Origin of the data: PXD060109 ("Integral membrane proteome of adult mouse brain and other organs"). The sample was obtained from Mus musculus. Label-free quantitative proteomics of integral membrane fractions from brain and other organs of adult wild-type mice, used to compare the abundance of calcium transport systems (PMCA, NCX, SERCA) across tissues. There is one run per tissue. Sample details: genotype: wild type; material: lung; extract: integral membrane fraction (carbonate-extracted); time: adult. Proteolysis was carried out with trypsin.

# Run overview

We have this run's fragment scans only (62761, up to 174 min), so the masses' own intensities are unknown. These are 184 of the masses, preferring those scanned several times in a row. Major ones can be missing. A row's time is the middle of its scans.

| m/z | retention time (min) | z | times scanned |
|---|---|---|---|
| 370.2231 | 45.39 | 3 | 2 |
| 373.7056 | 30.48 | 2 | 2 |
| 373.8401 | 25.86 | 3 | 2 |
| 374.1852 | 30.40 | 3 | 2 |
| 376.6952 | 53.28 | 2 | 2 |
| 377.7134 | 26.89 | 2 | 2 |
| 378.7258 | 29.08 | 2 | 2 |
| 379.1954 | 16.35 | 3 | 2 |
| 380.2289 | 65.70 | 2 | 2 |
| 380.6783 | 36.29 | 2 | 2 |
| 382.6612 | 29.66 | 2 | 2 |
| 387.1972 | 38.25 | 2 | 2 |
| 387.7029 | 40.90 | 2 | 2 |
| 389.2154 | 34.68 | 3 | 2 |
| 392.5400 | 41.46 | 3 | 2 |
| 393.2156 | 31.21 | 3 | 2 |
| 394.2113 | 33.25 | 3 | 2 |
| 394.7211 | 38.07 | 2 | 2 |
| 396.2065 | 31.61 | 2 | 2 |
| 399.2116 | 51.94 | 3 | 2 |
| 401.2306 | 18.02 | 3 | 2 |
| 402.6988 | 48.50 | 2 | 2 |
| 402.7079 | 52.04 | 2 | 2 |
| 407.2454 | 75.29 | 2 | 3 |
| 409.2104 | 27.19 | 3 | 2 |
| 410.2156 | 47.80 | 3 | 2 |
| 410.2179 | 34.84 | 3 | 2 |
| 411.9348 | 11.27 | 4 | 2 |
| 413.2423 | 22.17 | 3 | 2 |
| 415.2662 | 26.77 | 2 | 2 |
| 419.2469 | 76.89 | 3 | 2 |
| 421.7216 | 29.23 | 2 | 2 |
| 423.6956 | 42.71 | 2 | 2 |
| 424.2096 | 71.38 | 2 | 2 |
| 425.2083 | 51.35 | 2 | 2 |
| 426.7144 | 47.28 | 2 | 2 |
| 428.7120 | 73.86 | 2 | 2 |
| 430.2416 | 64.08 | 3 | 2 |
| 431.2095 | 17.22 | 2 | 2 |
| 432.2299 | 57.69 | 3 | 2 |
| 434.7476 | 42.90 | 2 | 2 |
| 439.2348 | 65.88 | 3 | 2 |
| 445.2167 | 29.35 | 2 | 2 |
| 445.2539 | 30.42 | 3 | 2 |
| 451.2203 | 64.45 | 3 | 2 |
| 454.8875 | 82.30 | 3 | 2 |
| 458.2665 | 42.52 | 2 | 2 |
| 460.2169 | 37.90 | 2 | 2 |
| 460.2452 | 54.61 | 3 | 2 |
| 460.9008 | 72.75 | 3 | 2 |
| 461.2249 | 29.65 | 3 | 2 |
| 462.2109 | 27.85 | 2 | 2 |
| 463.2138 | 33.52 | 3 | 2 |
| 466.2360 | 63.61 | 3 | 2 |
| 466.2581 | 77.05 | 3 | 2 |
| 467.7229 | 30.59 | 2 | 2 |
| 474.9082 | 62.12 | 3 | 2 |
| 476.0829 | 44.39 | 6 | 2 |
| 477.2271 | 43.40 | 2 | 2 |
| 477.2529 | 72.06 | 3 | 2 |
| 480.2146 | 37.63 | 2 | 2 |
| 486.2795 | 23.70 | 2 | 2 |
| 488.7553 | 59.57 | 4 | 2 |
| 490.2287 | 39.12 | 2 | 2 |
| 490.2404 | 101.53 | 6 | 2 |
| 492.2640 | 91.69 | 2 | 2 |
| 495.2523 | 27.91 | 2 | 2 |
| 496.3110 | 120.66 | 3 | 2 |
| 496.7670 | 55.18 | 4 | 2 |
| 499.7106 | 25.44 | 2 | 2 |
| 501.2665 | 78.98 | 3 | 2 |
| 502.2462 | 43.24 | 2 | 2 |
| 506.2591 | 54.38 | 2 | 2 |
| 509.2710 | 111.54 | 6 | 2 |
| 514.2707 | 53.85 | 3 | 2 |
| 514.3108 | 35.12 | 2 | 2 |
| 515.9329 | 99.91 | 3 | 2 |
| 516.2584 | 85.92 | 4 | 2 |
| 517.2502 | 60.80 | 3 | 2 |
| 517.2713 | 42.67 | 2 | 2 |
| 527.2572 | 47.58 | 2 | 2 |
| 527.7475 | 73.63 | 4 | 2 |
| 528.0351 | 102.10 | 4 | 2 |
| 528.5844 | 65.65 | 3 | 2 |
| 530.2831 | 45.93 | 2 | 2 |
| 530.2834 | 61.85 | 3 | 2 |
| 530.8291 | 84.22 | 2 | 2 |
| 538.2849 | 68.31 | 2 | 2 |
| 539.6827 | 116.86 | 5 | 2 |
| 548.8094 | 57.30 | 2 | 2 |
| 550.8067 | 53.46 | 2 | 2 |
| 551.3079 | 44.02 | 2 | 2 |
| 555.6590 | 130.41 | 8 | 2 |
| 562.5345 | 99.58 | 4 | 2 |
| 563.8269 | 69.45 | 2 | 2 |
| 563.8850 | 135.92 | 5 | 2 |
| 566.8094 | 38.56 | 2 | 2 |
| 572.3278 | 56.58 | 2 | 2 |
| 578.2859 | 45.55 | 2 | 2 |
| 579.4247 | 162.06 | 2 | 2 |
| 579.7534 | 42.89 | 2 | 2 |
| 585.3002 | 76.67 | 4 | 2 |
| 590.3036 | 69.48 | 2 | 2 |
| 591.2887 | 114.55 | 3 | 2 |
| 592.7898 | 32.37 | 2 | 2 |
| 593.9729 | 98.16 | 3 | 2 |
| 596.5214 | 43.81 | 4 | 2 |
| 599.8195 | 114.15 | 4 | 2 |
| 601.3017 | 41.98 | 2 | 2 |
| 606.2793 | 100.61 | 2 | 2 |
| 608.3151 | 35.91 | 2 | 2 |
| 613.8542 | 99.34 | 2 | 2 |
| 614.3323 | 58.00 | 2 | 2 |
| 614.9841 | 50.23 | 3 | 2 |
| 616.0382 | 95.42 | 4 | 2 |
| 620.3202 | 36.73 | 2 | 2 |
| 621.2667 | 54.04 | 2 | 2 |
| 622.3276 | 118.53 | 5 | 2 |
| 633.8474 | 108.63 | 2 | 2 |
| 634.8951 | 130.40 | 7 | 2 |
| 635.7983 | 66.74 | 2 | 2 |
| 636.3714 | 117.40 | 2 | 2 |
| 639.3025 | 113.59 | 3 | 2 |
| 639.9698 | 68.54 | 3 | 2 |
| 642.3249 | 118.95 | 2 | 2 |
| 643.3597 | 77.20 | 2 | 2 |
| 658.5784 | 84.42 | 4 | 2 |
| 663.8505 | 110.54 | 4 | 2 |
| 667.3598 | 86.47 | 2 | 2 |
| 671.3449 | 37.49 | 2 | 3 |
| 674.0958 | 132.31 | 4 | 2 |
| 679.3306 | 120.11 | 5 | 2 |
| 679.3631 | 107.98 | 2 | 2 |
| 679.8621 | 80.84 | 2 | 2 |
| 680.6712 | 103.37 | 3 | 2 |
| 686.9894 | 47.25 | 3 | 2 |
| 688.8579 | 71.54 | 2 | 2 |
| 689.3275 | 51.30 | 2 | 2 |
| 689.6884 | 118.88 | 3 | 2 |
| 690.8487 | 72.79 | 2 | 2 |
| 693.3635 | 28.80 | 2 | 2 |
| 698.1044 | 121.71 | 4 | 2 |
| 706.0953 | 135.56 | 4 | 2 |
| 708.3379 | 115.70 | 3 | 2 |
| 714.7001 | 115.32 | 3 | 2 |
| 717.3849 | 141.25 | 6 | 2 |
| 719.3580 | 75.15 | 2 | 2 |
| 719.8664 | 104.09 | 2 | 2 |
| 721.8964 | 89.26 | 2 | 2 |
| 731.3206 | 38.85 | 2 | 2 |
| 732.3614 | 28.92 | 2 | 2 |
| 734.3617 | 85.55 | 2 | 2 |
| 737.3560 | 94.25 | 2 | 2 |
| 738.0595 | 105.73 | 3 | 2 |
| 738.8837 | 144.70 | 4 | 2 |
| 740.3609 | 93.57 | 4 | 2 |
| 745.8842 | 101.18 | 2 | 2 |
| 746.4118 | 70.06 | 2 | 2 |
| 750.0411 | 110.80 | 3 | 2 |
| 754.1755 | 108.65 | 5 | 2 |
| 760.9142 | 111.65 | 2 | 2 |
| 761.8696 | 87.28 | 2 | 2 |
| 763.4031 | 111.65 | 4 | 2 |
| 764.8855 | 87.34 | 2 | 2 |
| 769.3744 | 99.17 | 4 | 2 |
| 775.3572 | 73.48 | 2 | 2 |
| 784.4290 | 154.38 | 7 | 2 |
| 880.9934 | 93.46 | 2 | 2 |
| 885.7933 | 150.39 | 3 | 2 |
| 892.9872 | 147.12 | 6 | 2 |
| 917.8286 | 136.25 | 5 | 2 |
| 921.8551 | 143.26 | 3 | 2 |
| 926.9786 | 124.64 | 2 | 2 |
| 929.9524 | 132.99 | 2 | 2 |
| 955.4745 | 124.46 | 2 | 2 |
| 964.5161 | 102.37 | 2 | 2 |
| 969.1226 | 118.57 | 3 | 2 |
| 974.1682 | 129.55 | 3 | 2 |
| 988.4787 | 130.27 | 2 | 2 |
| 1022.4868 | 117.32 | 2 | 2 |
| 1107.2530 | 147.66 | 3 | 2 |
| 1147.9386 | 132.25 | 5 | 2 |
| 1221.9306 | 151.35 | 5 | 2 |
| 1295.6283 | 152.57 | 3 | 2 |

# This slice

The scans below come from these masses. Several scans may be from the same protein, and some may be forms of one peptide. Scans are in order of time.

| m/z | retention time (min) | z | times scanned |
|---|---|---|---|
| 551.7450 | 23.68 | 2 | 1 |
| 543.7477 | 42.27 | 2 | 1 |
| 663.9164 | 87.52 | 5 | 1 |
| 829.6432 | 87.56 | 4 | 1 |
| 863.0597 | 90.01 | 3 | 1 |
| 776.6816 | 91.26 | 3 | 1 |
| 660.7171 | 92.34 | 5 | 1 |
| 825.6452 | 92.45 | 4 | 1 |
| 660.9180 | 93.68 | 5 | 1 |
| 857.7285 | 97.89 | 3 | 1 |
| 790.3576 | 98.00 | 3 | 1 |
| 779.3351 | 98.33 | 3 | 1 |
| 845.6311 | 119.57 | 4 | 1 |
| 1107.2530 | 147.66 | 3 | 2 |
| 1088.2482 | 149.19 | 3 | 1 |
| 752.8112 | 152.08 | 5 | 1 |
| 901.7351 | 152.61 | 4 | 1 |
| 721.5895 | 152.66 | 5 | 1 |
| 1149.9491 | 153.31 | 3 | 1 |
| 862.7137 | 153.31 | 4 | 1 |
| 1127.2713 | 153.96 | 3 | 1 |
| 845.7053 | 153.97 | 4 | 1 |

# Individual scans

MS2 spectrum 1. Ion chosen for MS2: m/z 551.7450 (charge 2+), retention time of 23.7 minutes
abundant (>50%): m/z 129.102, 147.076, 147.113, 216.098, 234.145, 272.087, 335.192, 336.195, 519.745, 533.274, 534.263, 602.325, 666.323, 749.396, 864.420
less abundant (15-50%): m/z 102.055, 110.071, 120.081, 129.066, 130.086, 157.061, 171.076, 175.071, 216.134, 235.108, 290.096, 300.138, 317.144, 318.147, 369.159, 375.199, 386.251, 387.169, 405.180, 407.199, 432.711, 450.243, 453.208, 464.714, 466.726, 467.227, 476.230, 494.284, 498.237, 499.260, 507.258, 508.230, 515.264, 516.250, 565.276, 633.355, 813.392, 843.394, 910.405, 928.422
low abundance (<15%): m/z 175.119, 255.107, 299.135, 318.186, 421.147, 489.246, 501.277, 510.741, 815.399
Peaks accounted for:
147.11 → y1
450.24 → y3
565.28 → y4
666.32 → y5
813.39 → y6
407.20 → y6(2+)
928.42 → y7
464.71 → y7(2+)
508.23 → y8(2+)
175.07 → b2
290.10 → b3
405.18 → b7(2+)
129.10 → y1-18
130.09 → y1-17
386.25 → y3-64
501.28 → y4-64
602.33 → y5-64
749.40 → y6-64
375.20 → y6-64(2+)
864.42 → y7-64
910.41 → y7-18
432.71 → y7-64(2+)
476.23 → y8-64(2+)
157.06 → b2-18
272.09 → b3-18
147.08 → a2
519.75 → p-64(2+)
120.08 → immonium F
Top candidate: SSDFTDRM[Oxidation]K
Assignment confidence: 99%
Other contenders: none
Protein: Aquaporin-1 (Aqp1, Q02013)

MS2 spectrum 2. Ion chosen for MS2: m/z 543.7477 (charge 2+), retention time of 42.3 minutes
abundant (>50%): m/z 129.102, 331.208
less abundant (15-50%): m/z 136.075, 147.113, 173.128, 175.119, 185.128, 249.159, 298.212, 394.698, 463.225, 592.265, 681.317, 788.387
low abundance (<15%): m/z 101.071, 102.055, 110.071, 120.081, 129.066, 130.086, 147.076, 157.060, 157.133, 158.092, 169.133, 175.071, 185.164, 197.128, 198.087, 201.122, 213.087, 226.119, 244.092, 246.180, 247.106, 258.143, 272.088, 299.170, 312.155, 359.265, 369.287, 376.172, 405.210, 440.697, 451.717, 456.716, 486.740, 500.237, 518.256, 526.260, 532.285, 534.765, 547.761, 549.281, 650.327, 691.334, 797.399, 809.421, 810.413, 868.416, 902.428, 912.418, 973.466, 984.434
Against scan 1, this peptide measures about 15.99 Da lighter. Shared peaks include that scan's b2 and y1. Moved by the same mass, divided by the ion's charge: scan 1's y4 to 549.28, y5 to 650.33, y6 to 797.40, y7 to 912.42, y7(2+) to 456.72.
Peaks accounted for:
147.11 → y1
549.28 → y4
650.33 → y5
797.40 → y6
912.42 → y7
456.72 → y7(2+)
500.24 → y8(2+)
175.07 → b2
129.10 → y1-18
130.09 → y1-17
157.06 → b2-18
272.09 → b3-18
147.08 → a2
120.08 → immonium F
Top candidate: SSDFTDRMK
Assignment confidence: 90%
Other contenders: none
Protein: Aquaporin-1 (Aqp1, Q02013)
Another precursor seems to contribute: IANPVEGSSGR/2 at m/z 543.78, with y1 175.12, b2 185.13, b3 299.17, y5 463.23, y6 592.27, y7 691.33, y8 788.39, y9 902.43, y10 973.47

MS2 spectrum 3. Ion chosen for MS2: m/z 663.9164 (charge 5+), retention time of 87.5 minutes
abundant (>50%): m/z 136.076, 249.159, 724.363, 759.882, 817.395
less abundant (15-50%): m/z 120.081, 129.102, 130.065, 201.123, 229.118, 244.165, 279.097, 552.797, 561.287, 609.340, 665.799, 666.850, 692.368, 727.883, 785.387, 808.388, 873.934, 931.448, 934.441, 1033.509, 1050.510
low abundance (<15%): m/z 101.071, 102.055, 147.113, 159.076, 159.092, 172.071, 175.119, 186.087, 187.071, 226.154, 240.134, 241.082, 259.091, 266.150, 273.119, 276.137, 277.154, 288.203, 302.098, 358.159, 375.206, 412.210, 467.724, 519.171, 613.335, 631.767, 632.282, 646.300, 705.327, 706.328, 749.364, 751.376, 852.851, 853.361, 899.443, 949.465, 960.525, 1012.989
Peaks accounted for:
147.11 → y1
244.17 → y2
552.80 → y9(2+)
609.34 → y10(2+)
666.85 → y11(2+)
724.36 → y12(2+)
759.88 → y13(2+)
817.40 → y14(2+)
873.93 → y15(2+)
931.45 → y16(2+)
1012.99 → y17(2+)
276.14 → b2
375.21 → b3
561.29 → b4
749.36 → b6
934.44 → b8
467.72 → b8(2+)
1033.51 → b9
646.30 → b11(2+)
129.10 → y1-18
226.15 → y2-18
692.37 → y12-64(2+)
727.88 → y13-64(2+)
751.38 → y13-17(2+)
808.39 → y14-18(2+)
159.08 → internal DA-28
186.09 → internal GQ
187.07 → internal DA
201.12 → internal VE-28
229.12 → internal VE
241.08 → internal EE-18
259.09 → internal EE
273.12 → internal SGQ
279.10 → internal YD
302.10 → internal DAD
358.16 → internal VEE
101.07 → immonium Q
102.06 → immonium E
136.08 → immonium Y
159.09 → immonium W
Top candidate: M[Oxidation]KVWTSGQVEEYDLDADDINSRVEM[Oxidation]KPK
Assignment confidence: 99%
Other contenders: none
Protein: Aquaporin-1 (Aqp1, Q02013)

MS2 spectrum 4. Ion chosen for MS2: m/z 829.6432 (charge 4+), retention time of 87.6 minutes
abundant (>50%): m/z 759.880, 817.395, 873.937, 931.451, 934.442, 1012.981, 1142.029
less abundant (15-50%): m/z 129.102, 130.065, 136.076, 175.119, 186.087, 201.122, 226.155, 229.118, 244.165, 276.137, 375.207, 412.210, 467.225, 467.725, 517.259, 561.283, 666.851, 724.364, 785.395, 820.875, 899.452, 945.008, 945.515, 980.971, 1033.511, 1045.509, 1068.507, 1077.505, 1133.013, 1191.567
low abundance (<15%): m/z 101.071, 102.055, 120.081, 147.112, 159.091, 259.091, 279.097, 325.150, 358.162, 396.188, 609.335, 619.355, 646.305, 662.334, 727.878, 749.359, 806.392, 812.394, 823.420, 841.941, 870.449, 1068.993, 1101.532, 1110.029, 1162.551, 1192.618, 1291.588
Same neutral mass as scan 3, at another charge and at about the same time. Shared peaks include scan 3's y10(2+), y11(2+), y12(2+), y13(2+), y14(2+), y15(2+), y16(2+) and y17(2+).
Peaks accounted for:
147.11 → y1
244.17 → y2
609.34 → y10(2+)
666.85 → y11(2+)
724.36 → y12(2+)
759.88 → y13(2+)
817.40 → y14(2+)
873.94 → y15(2+)
931.45 → y16(2+)
1012.98 → y17(2+)
1077.51 → y18(2+)
1142.03 → y19(2+)
1191.57 → y20(2+)
276.14 → b2
375.21 → b3
561.28 → b4
662.33 → b5
749.36 → b6
806.39 → b7
934.44 → b8
467.73 → b8(2+)
1033.51 → b9
517.26 → b9(2+)
1162.55 → b10
1291.59 → b11
646.31 → b11(2+)
129.10 → y1-18
226.16 → y2-18
727.88 → y13-64(2+)
785.40 → y14-64(2+)
841.94 → y15-64(2+)
899.45 → y16-64(2+)
1045.51 → y18-64(2+)
1068.51 → y18-18(2+)
1068.99 → y18-17(2+)
1110.03 → y19-64(2+)
1133.01 → y19-18(2+)
870.45 → b8-64
186.09 → internal GQ
201.12 → internal VE-28
229.12 → internal VE
259.09 → internal EE
279.10 → internal YD
358.16 → internal VEE
101.07 → immonium Q
102.06 → immonium E
136.08 → immonium Y
159.09 → immonium W
Top candidate: M[Oxidation]KVWTSGQVEEYDLDADDINSRVEM[Oxidation]KPK
Assignment confidence: 99%
Other contenders: none
Protein: Aquaporin-1 (Aqp1, Q02013)

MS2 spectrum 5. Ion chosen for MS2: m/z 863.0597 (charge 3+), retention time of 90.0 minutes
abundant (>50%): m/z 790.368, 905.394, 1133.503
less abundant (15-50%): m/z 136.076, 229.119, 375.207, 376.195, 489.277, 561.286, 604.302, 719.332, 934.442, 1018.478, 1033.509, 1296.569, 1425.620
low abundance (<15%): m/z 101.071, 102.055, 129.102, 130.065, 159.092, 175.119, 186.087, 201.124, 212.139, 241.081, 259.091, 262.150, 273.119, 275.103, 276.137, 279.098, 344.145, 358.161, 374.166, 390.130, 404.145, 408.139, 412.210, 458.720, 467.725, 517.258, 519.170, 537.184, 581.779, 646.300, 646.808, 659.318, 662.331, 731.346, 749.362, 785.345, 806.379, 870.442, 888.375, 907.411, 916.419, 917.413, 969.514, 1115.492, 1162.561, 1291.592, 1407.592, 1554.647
Relative to scan 4, this peptide measures about 728.39 Da lighter. Shared peaks include scan 4's b7, b8, b8(2+), b9, b9(2+), b10, b11 and b11(2+).
Peaks accounted for:
175.12 → y1
262.15 → y2
376.20 → y3
489.28 → y4
604.30 → y5
719.33 → y6
790.37 → y7
905.39 → y8
1018.48 → y9
1133.50 → y10
1296.57 → y11
1425.62 → y12
1554.65 → y13
276.14 → b2
375.21 → b3
561.29 → b4
662.33 → b5
749.36 → b6
806.38 → b7
934.44 → b8
467.73 → b8(2+)
1033.51 → b9
517.26 → b9(2+)
1162.56 → b10
581.78 → b10(2+)
1291.59 → b11
646.30 → b11(2+)
785.35 → b13(2+)
888.38 → y8-17
1115.49 → y10-18
1407.59 → y12-18
212.14 → b2-64
731.35 → b6-18
870.44 → b8-64
917.41 → b8-17
458.72 → b8-18(2+)
969.51 → b9-64
186.09 → internal GQ
201.12 → internal VE-28
229.12 → internal VE
241.08 → internal EE-18
259.09 → internal EE
273.12 → internal SGQ
279.10 → internal YD
344.15 → internal DLD
358.16 → internal VEE
374.17 → internal TSGQ
390.13 → internal EYD-18
408.14 → internal EYD
537.18 → internal EEYD
101.07 → immonium Q
102.06 → immonium E
136.08 → immonium Y
159.09 → immonium W
646.81 → b11(2+)+i
Top candidate: M[Oxidation]KVWTSGQVEEYDLDADDINSR
Assignment confidence: 99%
Other contenders: none
Protein: Aquaporin-1 (Aqp1, Q02013)

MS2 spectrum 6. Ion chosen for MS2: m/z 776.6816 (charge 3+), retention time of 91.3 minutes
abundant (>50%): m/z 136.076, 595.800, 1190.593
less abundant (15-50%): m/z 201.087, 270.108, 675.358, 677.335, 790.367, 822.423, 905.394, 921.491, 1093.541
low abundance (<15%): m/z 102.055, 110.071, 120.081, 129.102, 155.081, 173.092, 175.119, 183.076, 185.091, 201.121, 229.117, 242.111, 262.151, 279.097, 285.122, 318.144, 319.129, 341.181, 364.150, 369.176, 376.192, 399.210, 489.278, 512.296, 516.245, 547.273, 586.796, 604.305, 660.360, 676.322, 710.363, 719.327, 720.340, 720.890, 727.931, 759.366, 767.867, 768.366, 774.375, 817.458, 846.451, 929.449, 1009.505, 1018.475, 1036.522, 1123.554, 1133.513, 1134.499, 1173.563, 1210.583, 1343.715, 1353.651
Against scan 5, this peptide measures about 259.13 Da lighter. Recurring here: that scan's y3, y4, y5, y6, y7, y8, y9 and y10. Shifted by that mass: scan 5's b9 to 774.38 (b7 here).
Peaks accounted for:
175.12 → y1
262.15 → y2
376.19 → y3
489.28 → y4
604.31 → y5
719.33 → y6
790.37 → y7
905.39 → y8
1018.48 → y9
1133.51 → y10
774.38 → b7
102.06 → immonium E
136.08 → immonium Y
Top candidate: VW[Oxidation]TSGQVEEYDLDADDINSR
Assignment confidence: 70%
Other contenders: none
Protein: Aquaporin-1 (Aqp1, Q02013), if the peptide is right

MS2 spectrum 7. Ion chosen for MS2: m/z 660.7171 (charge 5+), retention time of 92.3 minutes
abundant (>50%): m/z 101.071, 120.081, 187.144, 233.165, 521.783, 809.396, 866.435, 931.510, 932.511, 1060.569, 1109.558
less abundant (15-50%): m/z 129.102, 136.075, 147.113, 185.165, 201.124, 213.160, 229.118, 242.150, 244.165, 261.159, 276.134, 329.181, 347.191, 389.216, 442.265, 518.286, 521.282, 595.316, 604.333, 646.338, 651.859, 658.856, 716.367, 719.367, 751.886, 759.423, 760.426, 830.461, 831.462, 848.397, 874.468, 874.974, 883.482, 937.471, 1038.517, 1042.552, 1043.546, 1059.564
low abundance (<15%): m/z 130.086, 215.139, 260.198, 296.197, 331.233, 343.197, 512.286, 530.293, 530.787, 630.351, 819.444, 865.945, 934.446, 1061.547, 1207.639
Relative to scan 4, the neutral mass is about 15.99 Da lighter. Recurring here: that scan's b2, b8, y1 and y2. Moved by the same mass, divided by the ion's charge: scan 4's y11(2+) to 658.86, y12(2+) to 716.37, y13(2+) to 751.89, y14(2+) to 809.40, y15(2+) to 865.95.
Peaks accounted for:
147.11 → y1
244.17 → y2
658.86 → y11(2+)
716.37 → y12(2+)
751.89 → y13(2+)
809.40 → y14(2+)
865.95 → y15(2+)
276.13 → b2
934.45 → b8
129.10 → y1-18
130.09 → y1-17
101.07 → immonium Q
136.08 → immonium Y
Top candidate: M[Oxidation]KVWTSGQVEEYDLDADDINSRVEMKPK
Assignment confidence: 90%
Other contenders: none
Protein: Aquaporin-1 (Aqp1, Q02013)
Another precursor seems to contribute: LFQTALQEEIK/2 at m/z 660.36, with y2 260.20, b2 261.16, b3 389.22, y5 646.34, y6 759.42, y7 830.46, y8 931.51, y9 1059.56

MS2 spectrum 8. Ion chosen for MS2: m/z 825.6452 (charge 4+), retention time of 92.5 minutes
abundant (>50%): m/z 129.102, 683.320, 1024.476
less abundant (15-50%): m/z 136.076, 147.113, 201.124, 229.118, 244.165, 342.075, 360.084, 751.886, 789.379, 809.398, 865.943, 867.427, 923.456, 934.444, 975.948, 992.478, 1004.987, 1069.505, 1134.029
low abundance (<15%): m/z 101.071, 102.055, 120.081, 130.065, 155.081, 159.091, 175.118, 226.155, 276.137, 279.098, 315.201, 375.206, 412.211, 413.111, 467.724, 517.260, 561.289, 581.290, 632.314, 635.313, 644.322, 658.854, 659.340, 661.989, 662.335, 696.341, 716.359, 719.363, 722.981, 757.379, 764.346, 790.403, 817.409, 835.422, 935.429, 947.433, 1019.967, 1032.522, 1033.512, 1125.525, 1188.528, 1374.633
Same neutral mass as scan 7, in a different charge state and at about the same time. Shared peaks include that scan's b2, b8, y1, y2, y11(2+), y13(2+), y14(2+) and y15(2+).
Peaks accounted for:
147.11 → y1
244.17 → y2
658.85 → y11(2+)
751.89 → y13(2+)
809.40 → y14(2+)
865.94 → y15(2+)
923.46 → y16(2+)
1004.99 → y17(2+)
1069.51 → y18(2+)
1134.03 → y19(2+)
789.38 → y20(3+)
276.14 → b2
375.21 → b3
561.29 → b4
662.34 → b5
934.44 → b8
467.72 → b8(2+)
1033.51 → b9
517.26 → b9(2+)
129.10 → y1-18
226.16 → y2-18
1125.53 → y19-17(2+)
644.32 → b5-18
201.12 → internal VE-28
229.12 → internal VE
279.10 → internal YD
101.07 → immonium Q
102.06 → immonium E
136.08 → immonium Y
159.09 → immonium W
Top candidate: M[Oxidation]KVWTSGQVEEYDLDADDINSRVEMKPK
Assignment confidence: 99%
Other contenders: none
Protein: Aquaporin-1 (Aqp1, Q02013)

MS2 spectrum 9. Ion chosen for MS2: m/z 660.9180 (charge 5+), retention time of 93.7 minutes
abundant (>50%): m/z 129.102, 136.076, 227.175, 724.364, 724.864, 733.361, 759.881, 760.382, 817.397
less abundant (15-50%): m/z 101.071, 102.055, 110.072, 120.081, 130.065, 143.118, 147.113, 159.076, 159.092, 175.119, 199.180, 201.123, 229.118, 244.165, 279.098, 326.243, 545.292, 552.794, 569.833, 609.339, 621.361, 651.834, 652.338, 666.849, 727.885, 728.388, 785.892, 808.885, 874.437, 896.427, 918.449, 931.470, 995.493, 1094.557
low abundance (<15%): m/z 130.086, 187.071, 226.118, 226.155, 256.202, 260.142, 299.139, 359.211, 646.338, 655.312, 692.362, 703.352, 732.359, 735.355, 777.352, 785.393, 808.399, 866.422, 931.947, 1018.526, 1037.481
Peaks accounted for:
147.11 → y1
244.17 → y2
552.79 → y9(2+)
609.34 → y10(2+)
666.85 → y11(2+)
724.36 → y12(2+)
759.88 → y13(2+)
817.40 → y14(2+)
260.14 → b2
359.21 → b3
545.29 → b4
646.34 → b5
918.45 → b8
777.35 → b13(2+)
129.10 → y1-18
130.09 → y1-17
226.16 → y2-18
692.36 → y12-64(2+)
727.89 → y13-64(2+)
785.39 → y14-64(2+)
808.89 → y14-17(2+)
101.07 → immonium Q
102.06 → immonium E
136.08 → immonium Y
159.09 → immonium W
724.86 → y12(2+)+i
728.39 → y13-64(2+)+i
760.38 → y13(2+)+i
785.89 → y14-64(2+)+i
Top candidate: MKVWTSGQVEEYDLDADDINSRVEM[Oxidation]KPK selected as M+1
Assignment confidence: 99%
Other contenders: none
Protein: Aquaporin-1 (Aqp1, Q02013)

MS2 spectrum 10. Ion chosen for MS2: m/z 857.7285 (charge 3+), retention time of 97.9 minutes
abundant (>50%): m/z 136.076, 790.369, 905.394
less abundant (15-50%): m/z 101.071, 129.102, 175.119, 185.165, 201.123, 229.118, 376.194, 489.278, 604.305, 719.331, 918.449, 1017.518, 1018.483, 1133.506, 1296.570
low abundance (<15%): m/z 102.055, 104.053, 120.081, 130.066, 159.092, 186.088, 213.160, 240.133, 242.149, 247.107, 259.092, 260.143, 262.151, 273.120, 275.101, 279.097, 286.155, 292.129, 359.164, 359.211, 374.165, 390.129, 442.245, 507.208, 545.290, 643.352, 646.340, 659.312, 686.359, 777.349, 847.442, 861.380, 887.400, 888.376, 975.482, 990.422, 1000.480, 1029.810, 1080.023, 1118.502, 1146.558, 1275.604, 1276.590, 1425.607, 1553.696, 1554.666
Against scan 5, the neutral mass is about 15.99 Da lighter. Shared peaks include that scan's y6, y7, y8, y9, y10, y11, y12 and y13. Moved by the same mass: scan 5's b2 to 260.14, b3 to 359.21, b4 to 545.29, b5 to 646.34, b8 to 918.45.
Peaks accounted for:
175.12 → y1
262.15 → y2
376.19 → y3
489.28 → y4
604.31 → y5
719.33 → y6
790.37 → y7
905.39 → y8
1018.48 → y9
1133.51 → y10
1296.57 → y11
1425.61 → y12
1554.67 → y13
260.14 → b2
359.21 → b3
545.29 → b4
646.34 → b5
918.45 → b8
1017.52 → b9
1146.56 → b10
1275.60 → b11
1553.70 → b13
777.35 → b13(2+)
359.16 → y3-17
888.38 → y8-17
186.09 → internal GQ
201.12 → internal VE-28
229.12 → internal VE
259.09 → internal EE
273.12 → internal SGQ
279.10 → internal YD
286.16 → internal VW
374.17 → internal TSGQ
507.21 → internal YDLD
101.07 → immonium Q
102.06 → immonium E
104.05 → immonium M
136.08 → immonium Y
159.09 → immonium W
Top candidate: MKVWTSGQVEEYDLDADDINSR
Assignment confidence: 99%
Other contenders: none
Protein: Aquaporin-1 (Aqp1, Q02013)

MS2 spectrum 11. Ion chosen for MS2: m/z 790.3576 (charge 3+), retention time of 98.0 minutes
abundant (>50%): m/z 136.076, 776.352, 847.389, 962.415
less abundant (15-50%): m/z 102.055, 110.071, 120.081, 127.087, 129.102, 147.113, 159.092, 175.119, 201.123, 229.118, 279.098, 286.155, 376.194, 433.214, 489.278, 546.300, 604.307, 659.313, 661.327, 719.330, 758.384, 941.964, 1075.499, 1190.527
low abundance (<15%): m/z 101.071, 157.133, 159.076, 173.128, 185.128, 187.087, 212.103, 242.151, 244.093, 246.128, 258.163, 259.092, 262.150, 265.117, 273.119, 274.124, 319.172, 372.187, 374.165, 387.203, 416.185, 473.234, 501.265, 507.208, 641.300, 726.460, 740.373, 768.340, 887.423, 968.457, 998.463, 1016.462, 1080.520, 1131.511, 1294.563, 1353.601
Peaks accounted for:
175.12 → y1
262.15 → y2
376.19 → y3
489.28 → y4
661.33 → y5
776.35 → y6
847.39 → y7
962.42 → y8
1075.50 → y9
1190.53 → y10
1353.60 → y11
286.16 → b2
387.20 → b3
659.31 → b6
758.38 → b7
887.42 → b8
1016.46 → b9
1294.56 → b11
641.30 → b6-18
740.37 → b7-18
998.46 → b9-18
258.16 → a2
201.12 → internal VE-28
229.12 → internal VE
259.09 → internal EE
273.12 → internal SGQ
279.10 → internal YD
372.19 → internal SGQV
374.17 → internal TSGQ
507.21 → internal YDLD
101.07 → immonium Q
102.06 → immonium E
136.08 → immonium Y
159.09 → immonium W
Top candidate: VWTSGQVEEYDLDADD[Carbamidomethyl]INSR
Assignment confidence: 35%
Other contenders: VWTSGQVEEYDLDAD[Carbamidomethyl]DINSR (prob. 30%)
These differ only in where the modification sits.
Protein: Aquaporin-1 (Aqp1, Q02013), if the peptide is right

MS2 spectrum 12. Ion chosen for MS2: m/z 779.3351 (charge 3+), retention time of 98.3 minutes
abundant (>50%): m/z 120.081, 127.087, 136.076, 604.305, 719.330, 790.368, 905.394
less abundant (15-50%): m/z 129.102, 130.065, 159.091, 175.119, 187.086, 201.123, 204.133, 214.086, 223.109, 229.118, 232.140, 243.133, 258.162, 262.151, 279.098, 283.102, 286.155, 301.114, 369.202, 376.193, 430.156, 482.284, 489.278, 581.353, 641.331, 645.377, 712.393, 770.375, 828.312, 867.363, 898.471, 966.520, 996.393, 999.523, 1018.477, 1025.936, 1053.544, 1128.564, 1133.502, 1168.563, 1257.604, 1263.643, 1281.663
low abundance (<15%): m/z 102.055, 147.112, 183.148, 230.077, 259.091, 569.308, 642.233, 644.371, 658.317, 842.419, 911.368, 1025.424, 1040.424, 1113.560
Relative to scan 10, the neutral mass is about 235.18 Da lighter. Recurring here: scan 10's y3, y4, y5, y6, y7, y8, y9 and y10. Moved by the same mass: scan 10's b11 to 1040.42 (b9 here).
Peaks accounted for:
175.12 → y1
262.15 → y2
376.19 → y3
489.28 → y4
604.31 → y5
719.33 → y6
790.37 → y7
905.39 → y8
1018.48 → y9
1133.50 → y10
286.16 → b2
1040.42 → b9
258.16 → a2
201.12 → internal DL-28
229.12 → internal DL
279.10 → internal YD
102.06 → immonium E
136.08 → immonium Y
159.09 → immonium W
Top candidate: VWTSGQVEEYDLDADDINSR with an aluminium ion in place of three protons (+23.958 Da); the site is not settled
Assignment confidence: 90%
Other contenders: none
Protein: Aquaporin-1 (Aqp1, Q02013)

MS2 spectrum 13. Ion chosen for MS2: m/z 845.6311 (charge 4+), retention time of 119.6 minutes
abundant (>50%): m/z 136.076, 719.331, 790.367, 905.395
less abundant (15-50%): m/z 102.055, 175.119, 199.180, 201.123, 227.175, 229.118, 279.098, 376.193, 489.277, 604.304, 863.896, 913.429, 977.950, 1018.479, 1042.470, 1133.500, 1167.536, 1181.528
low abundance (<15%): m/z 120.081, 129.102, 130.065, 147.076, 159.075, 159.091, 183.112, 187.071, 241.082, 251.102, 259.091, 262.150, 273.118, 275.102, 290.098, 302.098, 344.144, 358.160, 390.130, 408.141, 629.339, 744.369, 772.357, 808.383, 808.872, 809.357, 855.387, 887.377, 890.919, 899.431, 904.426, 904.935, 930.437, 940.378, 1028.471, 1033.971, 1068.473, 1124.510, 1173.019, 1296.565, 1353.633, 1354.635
Against scan 10, the neutral mass is about 808.33 Da heavier. Shared peaks include scan 10's y4, y5, y6, y7, y8, y9, y10 and y11. Shifted by that mass: scan 10's b2 to 1068.47 (b9 here), b3 to 1167.54 (b10 here), b4 to 1353.63 (b11 here).
Peaks accounted for:
175.12 → y1
262.15 → y2
376.19 → y3
489.28 → y4
604.30 → y5
719.33 → y6
790.37 → y7
905.40 → y8
1018.48 → y9
1133.50 → y10
1296.57 → y11
290.10 → b3
940.38 → b8
1068.47 → b9
1167.54 → b10
1353.63 → b11
863.90 → b15(2+)
913.43 → b16(2+)
977.95 → b17(2+)
1042.47 → b18(2+)
772.36 → y7-18
887.38 → y8-18
855.39 → b15-17(2+)
904.43 → b16-18(2+)
147.08 → a2
159.08 → internal DA-28
187.07 → internal DA
201.12 → internal VE-28
229.12 → internal VE
241.08 → internal EE-18
251.10 → internal YD-28
259.09 → internal EE
273.12 → internal SGQ
279.10 → internal YD
302.10 → internal DAD
344.14 → internal DLD
358.16 → internal VEE
390.13 → internal EYD-18
408.14 → internal EYD
102.06 → immonium E
120.08 → immonium F
136.08 → immonium Y
159.09 → immonium W
904.94 → b16-18(2+)+i
1354.64 → b11+i
Top candidate: SSDFTDRMKVWTSGQVEEYDLDADDINSR
Assignment confidence: 99%
Other contenders: none
Protein: Aquaporin-1 (Aqp1, Q02013)

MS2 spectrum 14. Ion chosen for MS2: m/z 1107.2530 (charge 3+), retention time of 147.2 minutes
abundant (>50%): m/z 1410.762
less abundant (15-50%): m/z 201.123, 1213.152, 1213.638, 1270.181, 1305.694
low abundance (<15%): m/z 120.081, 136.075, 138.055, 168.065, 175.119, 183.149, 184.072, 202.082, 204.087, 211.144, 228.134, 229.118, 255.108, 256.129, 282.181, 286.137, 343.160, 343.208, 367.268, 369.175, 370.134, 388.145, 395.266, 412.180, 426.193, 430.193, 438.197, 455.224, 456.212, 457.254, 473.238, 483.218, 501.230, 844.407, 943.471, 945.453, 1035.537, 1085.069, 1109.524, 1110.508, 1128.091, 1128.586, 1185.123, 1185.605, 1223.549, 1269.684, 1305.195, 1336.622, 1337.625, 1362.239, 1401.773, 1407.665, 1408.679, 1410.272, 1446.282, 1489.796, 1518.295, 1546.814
Peaks accounted for:
175.12 → y1
343.21 → y3
457.25 → y4
844.41 → y8
945.45 → y9
473.24 → y9(2+)
1223.55 → y11
1336.62 → y12
1407.67 → y13
1128.09 → y21(2+)
1213.15 → y23(2+)
1269.68 → y24(2+)
1305.20 → y25(2+)
1410.27 → y27(2+)
229.12 → b2
286.14 → b3
343.16 → b4
430.19 → b5
501.23 → b6
412.18 → b5-18
483.22 → b6-18
201.12 → a2
184.07 → internal GGS-18
202.08 → internal GGS
228.13 → internal LGG
256.13 → internal SAP
282.18 → internal APL
395.27 → internal PLAI
136.08 → immonium Y
1270.18 → y24(2+)+i
1337.63 → y12+i
1408.68 → y13+i
Top candidate: DLGGSAPLAIGLSVALGH[Carbamidomethyl]LLAIDYTGC[Carbamidomethyl]GINPAR
Assignment confidence: 65%
Other contenders: none
Protein: Aquaporin-1 (Aqp1, Q02013), if the peptide is right

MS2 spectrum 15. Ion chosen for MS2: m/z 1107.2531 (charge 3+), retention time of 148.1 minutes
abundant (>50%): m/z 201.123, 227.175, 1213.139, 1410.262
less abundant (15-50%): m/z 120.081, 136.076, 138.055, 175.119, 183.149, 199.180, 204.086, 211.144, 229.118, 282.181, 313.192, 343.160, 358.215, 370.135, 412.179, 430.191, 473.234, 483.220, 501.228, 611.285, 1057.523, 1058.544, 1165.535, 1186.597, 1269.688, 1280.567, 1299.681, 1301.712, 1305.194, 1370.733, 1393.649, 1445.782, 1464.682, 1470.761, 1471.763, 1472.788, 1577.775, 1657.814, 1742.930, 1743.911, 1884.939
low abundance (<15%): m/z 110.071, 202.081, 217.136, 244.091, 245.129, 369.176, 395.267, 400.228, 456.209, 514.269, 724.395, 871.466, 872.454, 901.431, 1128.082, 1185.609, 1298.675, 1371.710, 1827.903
Peaks accounted for: no assignments
Top candidate: no reliable match

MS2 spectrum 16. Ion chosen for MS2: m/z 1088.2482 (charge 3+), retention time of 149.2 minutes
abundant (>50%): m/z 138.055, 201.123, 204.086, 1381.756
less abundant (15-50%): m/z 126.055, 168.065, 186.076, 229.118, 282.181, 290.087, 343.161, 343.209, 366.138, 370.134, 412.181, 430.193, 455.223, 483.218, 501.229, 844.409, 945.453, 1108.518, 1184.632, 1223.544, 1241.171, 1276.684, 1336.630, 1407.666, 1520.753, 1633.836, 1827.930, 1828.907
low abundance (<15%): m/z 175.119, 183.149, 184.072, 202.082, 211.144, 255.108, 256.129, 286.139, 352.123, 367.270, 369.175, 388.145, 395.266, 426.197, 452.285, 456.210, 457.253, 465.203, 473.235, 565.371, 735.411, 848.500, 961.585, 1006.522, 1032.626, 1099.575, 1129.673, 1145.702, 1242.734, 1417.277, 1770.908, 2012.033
Peaks accounted for:
175.12 → y1
343.21 → y3
457.25 → y4
844.41 → y8
945.45 → y9
473.24 → y9(2+)
1108.52 → y10
1223.54 → y11
1336.63 → y12
1407.67 → y13
1520.75 → y14
1633.84 → y15
1770.91 → y16
1827.93 → y17
2012.03 → y19
1006.52 → y19(2+)
1099.58 → y21(2+)
1184.63 → y23(2+)
1241.17 → y24(2+)
1276.68 → y25(2+)
1381.76 → y27(2+)
1417.28 → y28(2+)
229.12 → b2
286.14 → b3
343.16 → b4
430.19 → b5
501.23 → b6
412.18 → b5-18
483.22 → b6-18
201.12 → a2
183.15 → internal PL-28
184.07 → internal GGS-18
202.08 → internal GGS
211.14 → internal PL
256.13 → internal SAP
282.18 → internal APL
395.27 → internal PLAI
452.29 → internal PLAIG
565.37 → internal PLAIGL
Top candidate: DLGGSAPLAIGLSVALGHLLAIDYTGC[Carbamidomethyl]GINPAR
Assignment confidence: 99%
Other contenders: none
Protein: Aquaporin-1 (Aqp1, Q02013)

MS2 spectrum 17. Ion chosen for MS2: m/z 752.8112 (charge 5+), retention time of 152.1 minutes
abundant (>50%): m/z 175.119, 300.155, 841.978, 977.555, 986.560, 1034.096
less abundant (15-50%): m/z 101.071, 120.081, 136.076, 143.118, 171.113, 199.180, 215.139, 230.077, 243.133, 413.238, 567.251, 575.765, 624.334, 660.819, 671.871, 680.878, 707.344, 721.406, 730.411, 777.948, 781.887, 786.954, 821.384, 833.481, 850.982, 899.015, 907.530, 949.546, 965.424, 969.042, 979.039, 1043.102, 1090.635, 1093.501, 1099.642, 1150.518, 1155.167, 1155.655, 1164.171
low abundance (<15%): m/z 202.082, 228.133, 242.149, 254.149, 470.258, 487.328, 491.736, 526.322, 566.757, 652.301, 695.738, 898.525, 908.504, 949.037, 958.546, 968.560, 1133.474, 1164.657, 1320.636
Peaks accounted for:
175.12 → y1
624.33 → y10(2+)
680.88 → y11(2+)
730.41 → y12(2+)
786.95 → y13(2+)
850.98 → y14(2+)
907.53 → y15(2+)
986.56 → y17(2+)
1043.10 → y18(2+)
695.74 → y18(3+)
1099.64 → y19(2+)
1164.17 → y20(2+)
230.08 → b2
707.34 → b7
821.38 → b8
1093.50 → b11
1150.52 → b12
575.77 → b12(2+)
1320.64 → b14
660.82 → b14(2+)
781.89 → b16(2+)
671.87 → y11-18(2+)
721.41 → y12-18(2+)
777.95 → y13-18(2+)
841.98 → y14-18(2+)
898.53 → y15-18(2+)
899.02 → y15-17(2+)
949.04 → y16-18(2+)
949.55 → y16-17(2+)
977.56 → y17-18(2+)
1034.10 → y18-18(2+)
1090.64 → y19-18(2+)
1155.17 → y20-18(2+)
1155.66 → y20-17(2+)
566.76 → b12-18(2+)
567.25 → b12-17(2+)
652.30 → b14-17(2+)
202.08 → a2
143.12 → internal GL-28
171.11 → internal GL
215.14 → internal TL
228.13 → internal GLG
242.15 → internal LQ
243.13 → internal IE
300.16 → internal DLA
413.24 → internal LGIE
101.07 → immonium Q
Top candidate: NDLAHGVNSGQGLGIEIIGTLQLVLC[Carbamidomethyl]VLATTDRRR
Assignment confidence: 99%
Other contenders: none
Protein: Aquaporin-1 (Aqp1, Q02013)

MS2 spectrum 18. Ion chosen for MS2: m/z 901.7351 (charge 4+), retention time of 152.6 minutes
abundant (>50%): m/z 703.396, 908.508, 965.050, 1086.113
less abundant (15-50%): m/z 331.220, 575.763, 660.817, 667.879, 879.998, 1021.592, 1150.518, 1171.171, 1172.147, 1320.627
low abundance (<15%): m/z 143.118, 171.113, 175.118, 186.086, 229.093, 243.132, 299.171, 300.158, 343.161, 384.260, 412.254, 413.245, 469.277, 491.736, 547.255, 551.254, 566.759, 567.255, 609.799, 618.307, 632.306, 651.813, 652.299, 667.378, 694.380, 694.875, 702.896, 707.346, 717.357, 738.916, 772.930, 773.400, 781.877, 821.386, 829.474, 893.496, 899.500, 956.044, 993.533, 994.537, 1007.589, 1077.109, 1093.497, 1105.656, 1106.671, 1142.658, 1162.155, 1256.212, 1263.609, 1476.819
Against scan 17, the neutral mass is about 156.11 Da lighter. Recurring here: scan 17's b8, b11, b12, b12(2+), b14, b14(2+), b16(2+) and y1. Moved by the same mass, divided by the ion's charge: scan 17's y14(2+) to 772.93 (y13(2+) here), y15(2+) to 829.47 (y14(2+) here), y17(2+) to 908.51 (y16(2+) here), y18(2+) to 965.05 (y17(2+) here), y19(2+) to 1021.59 (y18(2+) here).
Peaks accounted for:
175.12 → y1
331.22 → y2
772.93 → y13(2+)
829.47 → y14(2+)
880.00 → y15(2+)
908.51 → y16(2+)
965.05 → y17(2+)
1021.59 → y18(2+)
1086.11 → y19(2+)
1142.66 → y20(2+)
1171.17 → y21(2+)
1256.21 → y23(2+)
899.50 → y25(3+)
343.16 → b3
551.25 → b5
707.35 → b7
821.39 → b8
1093.50 → b11
547.26 → b11(2+)
1150.52 → b12
575.76 → b12(2+)
1263.61 → b13
632.31 → b13(2+)
1320.63 → b14
660.82 → b14(2+)
717.36 → b15(2+)
781.88 → b16(2+)
956.04 → y17-18(2+)
1077.11 → y19-18(2+)
1162.16 → y21-18(2+)
566.76 → b12-18(2+)
567.26 → b12-17(2+)
651.81 → b14-18(2+)
652.30 → b14-17(2+)
143.12 → internal GL-28
171.11 → internal GL
186.09 → internal GQ
243.13 → internal IE
299.17 → internal QGL
Top candidate: NDLAHGVNSGQGLGIEIIGTLQLVLC[Carbamidomethyl]VLATTDRR
Assignment confidence: 99%
Other contenders: none
Protein: Aquaporin-1 (Aqp1, Q02013)

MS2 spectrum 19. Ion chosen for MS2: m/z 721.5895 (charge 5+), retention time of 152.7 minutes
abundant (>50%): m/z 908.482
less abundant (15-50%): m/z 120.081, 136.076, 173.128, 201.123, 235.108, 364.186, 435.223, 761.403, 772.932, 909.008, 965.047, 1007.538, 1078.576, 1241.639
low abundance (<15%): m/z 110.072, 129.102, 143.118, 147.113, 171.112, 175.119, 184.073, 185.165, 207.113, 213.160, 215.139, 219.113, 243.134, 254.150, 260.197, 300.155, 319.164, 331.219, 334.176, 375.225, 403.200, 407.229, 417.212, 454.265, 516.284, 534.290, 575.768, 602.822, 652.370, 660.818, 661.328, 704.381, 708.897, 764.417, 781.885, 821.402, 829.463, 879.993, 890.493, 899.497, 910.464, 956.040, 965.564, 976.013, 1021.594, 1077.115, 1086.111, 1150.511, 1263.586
The same neutral mass as scan 18, at another charge and at about the same time. Shared peaks include that scan's y2, y13(2+), y14(2+), y15(2+), y17(2+), y18(2+), y19(2+) and y25(3+).
Peaks accounted for:
175.12 → y1
331.22 → y2
602.82 → y10(2+)
652.37 → y11(2+)
708.90 → y12(2+)
772.93 → y13(2+)
829.46 → y14(2+)
879.99 → y15(2+)
965.05 → y17(2+)
1021.59 → y18(2+)
1086.11 → y19(2+)
899.50 → y25(3+)
821.40 → b8
1150.51 → b12
575.77 → b12(2+)
1263.59 → b13
660.82 → b14(2+)
781.89 → b16(2+)
764.42 → y13-17(2+)
956.04 → y17-18(2+)
1077.12 → y19-18(2+)
110.07 → immonium H
Top candidate: NDLAHGVNSGQGLGIEIIGTLQLVLC[Carbamidomethyl]VLATTDRR
Assignment confidence: 90%
Other contenders: none
Protein: Aquaporin-1 (Aqp1, Q02013)
Another precursor seems to contribute: SIYAVFGSEIDLK/2 at m/z 721.38, with y1 147.11, b2 201.12, y2 260.20, b3 364.19, y3 375.23, b4 435.22, b5 534.29, y6 704.38, y7 761.40, y9 1007.54, y10 1078.58, y11 1241.64

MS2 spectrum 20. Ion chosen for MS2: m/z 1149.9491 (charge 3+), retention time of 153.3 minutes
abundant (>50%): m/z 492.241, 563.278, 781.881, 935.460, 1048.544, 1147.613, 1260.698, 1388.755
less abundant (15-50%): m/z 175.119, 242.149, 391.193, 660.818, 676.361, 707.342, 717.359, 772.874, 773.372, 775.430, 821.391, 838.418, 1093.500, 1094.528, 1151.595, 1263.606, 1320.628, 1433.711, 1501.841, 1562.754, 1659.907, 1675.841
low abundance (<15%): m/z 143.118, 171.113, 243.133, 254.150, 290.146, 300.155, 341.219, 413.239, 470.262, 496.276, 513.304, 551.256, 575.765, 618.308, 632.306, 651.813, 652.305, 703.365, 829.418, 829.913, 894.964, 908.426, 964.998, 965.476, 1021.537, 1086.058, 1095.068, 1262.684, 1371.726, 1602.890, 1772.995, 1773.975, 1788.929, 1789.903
Against scan 19, this peptide measures about 156.09 Da lighter. Recurring here: scan 19's b8, b12(2+), b13, b14(2+), b16(2+) and y1.
Peaks accounted for:
175.12 → y1
290.15 → y2
391.19 → y3
492.24 → y4
563.28 → y5
676.36 → y6
775.43 → y7
935.46 → y8
1048.54 → y9
1147.61 → y10
1260.70 → y11
1388.76 → y12
1501.84 → y13
1602.89 → y14
1659.91 → y15
1773.00 → y16
551.26 → b5
707.34 → b7
821.39 → b8
908.43 → b9
1093.50 → b11
575.77 → b12(2+)
1263.61 → b13
632.31 → b13(2+)
1320.63 → b14
660.82 → b14(2+)
1433.71 → b15
717.36 → b15(2+)
1562.75 → b16
781.88 → b16(2+)
1675.84 → b17
838.42 → b17(2+)
1788.93 → b18
894.96 → b18(2+)
1371.73 → y12-17
651.81 → b14-18(2+)
652.31 → b14-17(2+)
772.87 → b16-18(2+)
773.37 → b16-17(2+)
829.42 → b17-18(2+)
829.91 → b17-17(2+)
965.00 → b20-18(2+)
1021.54 → b21-18(2+)
1086.06 → b22-17(2+)
143.12 → internal GL-28
171.11 → internal GL
242.15 → internal LQ
243.13 → internal IE
300.16 → internal DLA
341.22 → internal QLV
413.24 → internal LGIE
Top candidate: NDLAHGVNSGQGLGIEIIGTLQLVLC[Carbamidomethyl]VLATTDR
Assignment confidence: 99%
Other contenders: none
Protein: Aquaporin-1 (Aqp1, Q02013)

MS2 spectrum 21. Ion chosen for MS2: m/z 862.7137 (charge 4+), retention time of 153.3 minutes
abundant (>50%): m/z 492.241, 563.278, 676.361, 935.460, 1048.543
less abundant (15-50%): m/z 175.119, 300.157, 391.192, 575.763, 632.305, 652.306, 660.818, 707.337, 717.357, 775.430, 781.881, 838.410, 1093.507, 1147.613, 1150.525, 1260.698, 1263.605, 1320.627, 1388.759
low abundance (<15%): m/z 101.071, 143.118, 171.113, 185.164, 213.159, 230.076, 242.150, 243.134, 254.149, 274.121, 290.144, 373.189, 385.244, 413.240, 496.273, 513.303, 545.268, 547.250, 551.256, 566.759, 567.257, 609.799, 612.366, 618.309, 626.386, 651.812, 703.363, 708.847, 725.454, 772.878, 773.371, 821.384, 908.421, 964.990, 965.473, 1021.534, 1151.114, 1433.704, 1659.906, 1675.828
The same neutral mass as scan 20, in a different charge state and at about the same time. The peaks in common include that scan's y6, y7, y8, y9, y10, y11, y12 and y15.
Peaks accounted for:
175.12 → y1
290.14 → y2
391.19 → y3
492.24 → y4
563.28 → y5
676.36 → y6
775.43 → y7
935.46 → y8
1048.54 → y9
1147.61 → y10
1260.70 → y11
1388.76 → y12
1659.91 → y15
230.08 → b2
551.26 → b5
707.34 → b7
821.38 → b8
908.42 → b9
1093.51 → b11
547.25 → b11(2+)
1150.53 → b12
575.76 → b12(2+)
1263.61 → b13
632.31 → b13(2+)
1320.63 → b14
660.82 → b14(2+)
1433.70 → b15
717.36 → b15(2+)
781.88 → b16(2+)
1675.83 → b17
1151.11 → b23(2+)
545.27 → y5-18
566.76 → b12-18(2+)
567.26 → b12-17(2+)
651.81 → b14-18(2+)
652.31 → b14-17(2+)
708.85 → b15-17(2+)
772.88 → b16-18(2+)
773.37 → b16-17(2+)
964.99 → b20-18(2+)
1021.53 → b21-18(2+)
143.12 → internal GL-28
171.11 → internal GL
185.16 → internal LV-28
213.16 → internal LV
242.15 → internal LQ
243.13 → internal IE
274.12 → internal LC[Carbamidomethyl]
300.16 → internal DLA
373.19 → internal VLC[Carbamidomethyl]
385.24 → internal IIGT
413.24 → internal LGIE
101.07 → immonium Q
Top candidate: NDLAHGVNSGQGLGIEIIGTLQLVLC[Carbamidomethyl]VLATTDR
Assignment confidence: 99%
Other contenders: none
Protein: Aquaporin-1 (Aqp1, Q02013)

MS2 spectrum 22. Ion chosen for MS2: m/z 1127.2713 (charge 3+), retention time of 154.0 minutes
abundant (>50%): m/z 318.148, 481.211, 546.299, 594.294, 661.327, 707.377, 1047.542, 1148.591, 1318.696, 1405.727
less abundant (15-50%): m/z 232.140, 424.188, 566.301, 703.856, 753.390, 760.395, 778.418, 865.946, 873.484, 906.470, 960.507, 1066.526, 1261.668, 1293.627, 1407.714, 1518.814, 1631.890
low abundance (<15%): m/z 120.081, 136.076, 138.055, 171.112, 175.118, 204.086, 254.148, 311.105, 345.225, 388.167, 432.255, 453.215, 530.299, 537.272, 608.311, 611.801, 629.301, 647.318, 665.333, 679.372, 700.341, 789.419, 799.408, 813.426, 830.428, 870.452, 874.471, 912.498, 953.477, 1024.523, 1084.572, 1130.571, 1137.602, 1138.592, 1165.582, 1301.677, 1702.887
Peaks accounted for:
175.12 → y1
232.14 → y2
345.23 → y3
432.26 → y4
546.30 → y5
661.33 → y6
760.40 → y7
873.48 → y8
960.51 → y9
1047.54 → y10
1148.59 → y11
1261.67 → y12
1318.70 → y13
1405.73 → y14
1518.81 → y15
1631.89 → y16
171.11 → b2
318.15 → b3
481.21 → b4
594.29 → b5
707.38 → b6
778.42 → b7
906.47 → b8
1165.58 → b10
1293.63 → b12
1130.57 → y11-18
254.15 → b3-64
530.30 → b5-64
453.22 → a4
566.30 → a5
311.11 → internal M[Oxidation]Y
388.17 → internal QC[Carbamidomethyl]V
424.19 → internal M[Oxidation]YI
537.27 → internal M[Oxidation]YII
136.08 → immonium Y
Top candidate: AVM[Oxidation]YIIAQC[Carbamidomethyl]VGAIVATAILSGITSSLVDNSLGR
Assignment confidence: 99%
Other contenders: none
Protein: Aquaporin-1 (Aqp1, Q02013)

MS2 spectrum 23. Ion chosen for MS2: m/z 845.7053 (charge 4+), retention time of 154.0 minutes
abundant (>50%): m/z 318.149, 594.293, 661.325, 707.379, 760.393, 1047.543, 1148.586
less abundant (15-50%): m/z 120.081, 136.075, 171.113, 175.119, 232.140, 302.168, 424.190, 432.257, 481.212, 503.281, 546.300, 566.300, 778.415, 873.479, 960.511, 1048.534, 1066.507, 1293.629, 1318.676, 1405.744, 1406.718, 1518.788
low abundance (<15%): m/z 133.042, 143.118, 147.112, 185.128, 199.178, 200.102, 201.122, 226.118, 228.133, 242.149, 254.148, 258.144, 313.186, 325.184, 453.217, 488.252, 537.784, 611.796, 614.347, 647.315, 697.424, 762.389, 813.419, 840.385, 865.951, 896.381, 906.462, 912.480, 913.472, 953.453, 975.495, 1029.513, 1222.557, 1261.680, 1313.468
Same neutral mass as scan 22, in a different charge state and at about the same time. The peaks in common include that scan's y7, y8, y9, y10, y11, y12, y13 and y14.
Peaks accounted for:
175.12 → y1
232.14 → y2
432.26 → y4
546.30 → y5
661.33 → y6
760.39 → y7
873.48 → y8
960.51 → y9
1047.54 → y10
1148.59 → y11
1261.68 → y12
1318.68 → y13
1405.74 → y14
171.11 → b2
318.15 → b3
481.21 → b4
594.29 → b5
707.38 → b6
778.42 → b7
906.46 → b8
1066.51 → b9
1293.63 → b12
1406.72 → b13
254.15 → b3-64
143.12 → a2
453.22 → a4
566.30 → a5
185.13 → internal IA
200.10 → internal AQ
201.12 → internal LS
228.13 → internal VGA
242.15 → internal GAI
258.14 → internal LSG
313.19 → internal IAQ
424.19 → internal M[Oxidation]YI
133.04 → immonium C(cam)
136.08 → immonium Y
Top candidate: AVM[Oxidation]YIIAQC[Carbamidomethyl]VGAIVATAILSGITSSLVDNSLGR
Assignment confidence: 99%
Other contenders: none
Protein: Aquaporin-1 (Aqp1, Q02013)

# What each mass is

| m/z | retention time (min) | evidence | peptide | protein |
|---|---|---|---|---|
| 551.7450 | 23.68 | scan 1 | SSDFTDRM[Oxidation]K | Aqp1 |
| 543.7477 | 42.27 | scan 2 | SSDFTDRMK | Aqp1 |
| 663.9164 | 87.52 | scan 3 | M[Oxidation]KVWTSGQVEEYDLDADDINSRVEM[Oxidation]KPK | Aqp1 |
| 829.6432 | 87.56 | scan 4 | M[Oxidation]KVWTSGQVEEYDLDADDINSRVEM[Oxidation]KPK | Aqp1 |
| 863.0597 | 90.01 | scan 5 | M[Oxidation]KVWTSGQVEEYDLDADDINSR | Aqp1 |
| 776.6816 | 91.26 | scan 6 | VW[Oxidation]TSGQVEEYDLDADDINSR (uncertain) | Aqp1, if the peptide is right |
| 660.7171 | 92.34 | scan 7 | M[Oxidation]KVWTSGQVEEYDLDADDINSRVEMKPK | Aqp1 |
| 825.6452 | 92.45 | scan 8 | M[Oxidation]KVWTSGQVEEYDLDADDINSRVEMKPK | Aqp1 |
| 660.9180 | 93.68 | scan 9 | MKVWTSGQVEEYDLDADDINSRVEM[Oxidation]KPK selected as M+1 | Aqp1 |
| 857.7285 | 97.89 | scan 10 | MKVWTSGQVEEYDLDADDINSR | Aqp1 |
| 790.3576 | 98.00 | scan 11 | VWTSGQVEEYDLDADD[Carbamidomethyl]INSR (only a guess) | Aqp1, if the peptide is right |
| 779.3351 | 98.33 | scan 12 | VWTSGQVEEYDLDADDINSR and an aluminium ion in place of three protons (+23.958 Da), position not fixed by the fragments | Aqp1 |
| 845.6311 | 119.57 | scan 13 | SSDFTDRMKVWTSGQVEEYDLDADDINSR | Aqp1 |
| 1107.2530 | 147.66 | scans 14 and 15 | DLGGSAPLAIGLSVALGH[Carbamidomethyl]LLAIDYTGC[Carbamidomethyl]GINPAR (uncertain) | Aqp1, if the peptide is right |
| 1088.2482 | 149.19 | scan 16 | DLGGSAPLAIGLSVALGHLLAIDYTGC[Carbamidomethyl]GINPAR | Aqp1 |
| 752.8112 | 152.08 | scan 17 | NDLAHGVNSGQGLGIEIIGTLQLVLC[Carbamidomethyl]VLATTDRRR | Aqp1 |
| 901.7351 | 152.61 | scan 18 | NDLAHGVNSGQGLGIEIIGTLQLVLC[Carbamidomethyl]VLATTDRR | Aqp1 |
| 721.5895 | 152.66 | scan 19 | NDLAHGVNSGQGLGIEIIGTLQLVLC[Carbamidomethyl]VLATTDRR | Aqp1 |
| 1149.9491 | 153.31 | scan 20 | NDLAHGVNSGQGLGIEIIGTLQLVLC[Carbamidomethyl]VLATTDR | Aqp1 |
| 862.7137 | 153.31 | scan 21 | NDLAHGVNSGQGLGIEIIGTLQLVLC[Carbamidomethyl]VLATTDR | Aqp1 |
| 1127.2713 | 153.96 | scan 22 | AVM[Oxidation]YIIAQC[Carbamidomethyl]VGAIVATAILSGITSSLVDNSLGR | Aqp1 |
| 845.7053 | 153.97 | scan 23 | AVM[Oxidation]YIIAQC[Carbamidomethyl]VGAIVATAILSGITSSLVDNSLGR | Aqp1 |

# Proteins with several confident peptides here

- Scans 1, 2, 3, 4, 5, 7, 8, 9, 10, 12, 13, 16, 17, 18, 19, 20, 21, 22 and 23: 10 peptides of Aquaporin-1 (Aqp1, Q02013). These scans cover residues 94-161, 163-195 and 235-269 of its 269 residues. Scans 6, 11 and 14 may belong here too.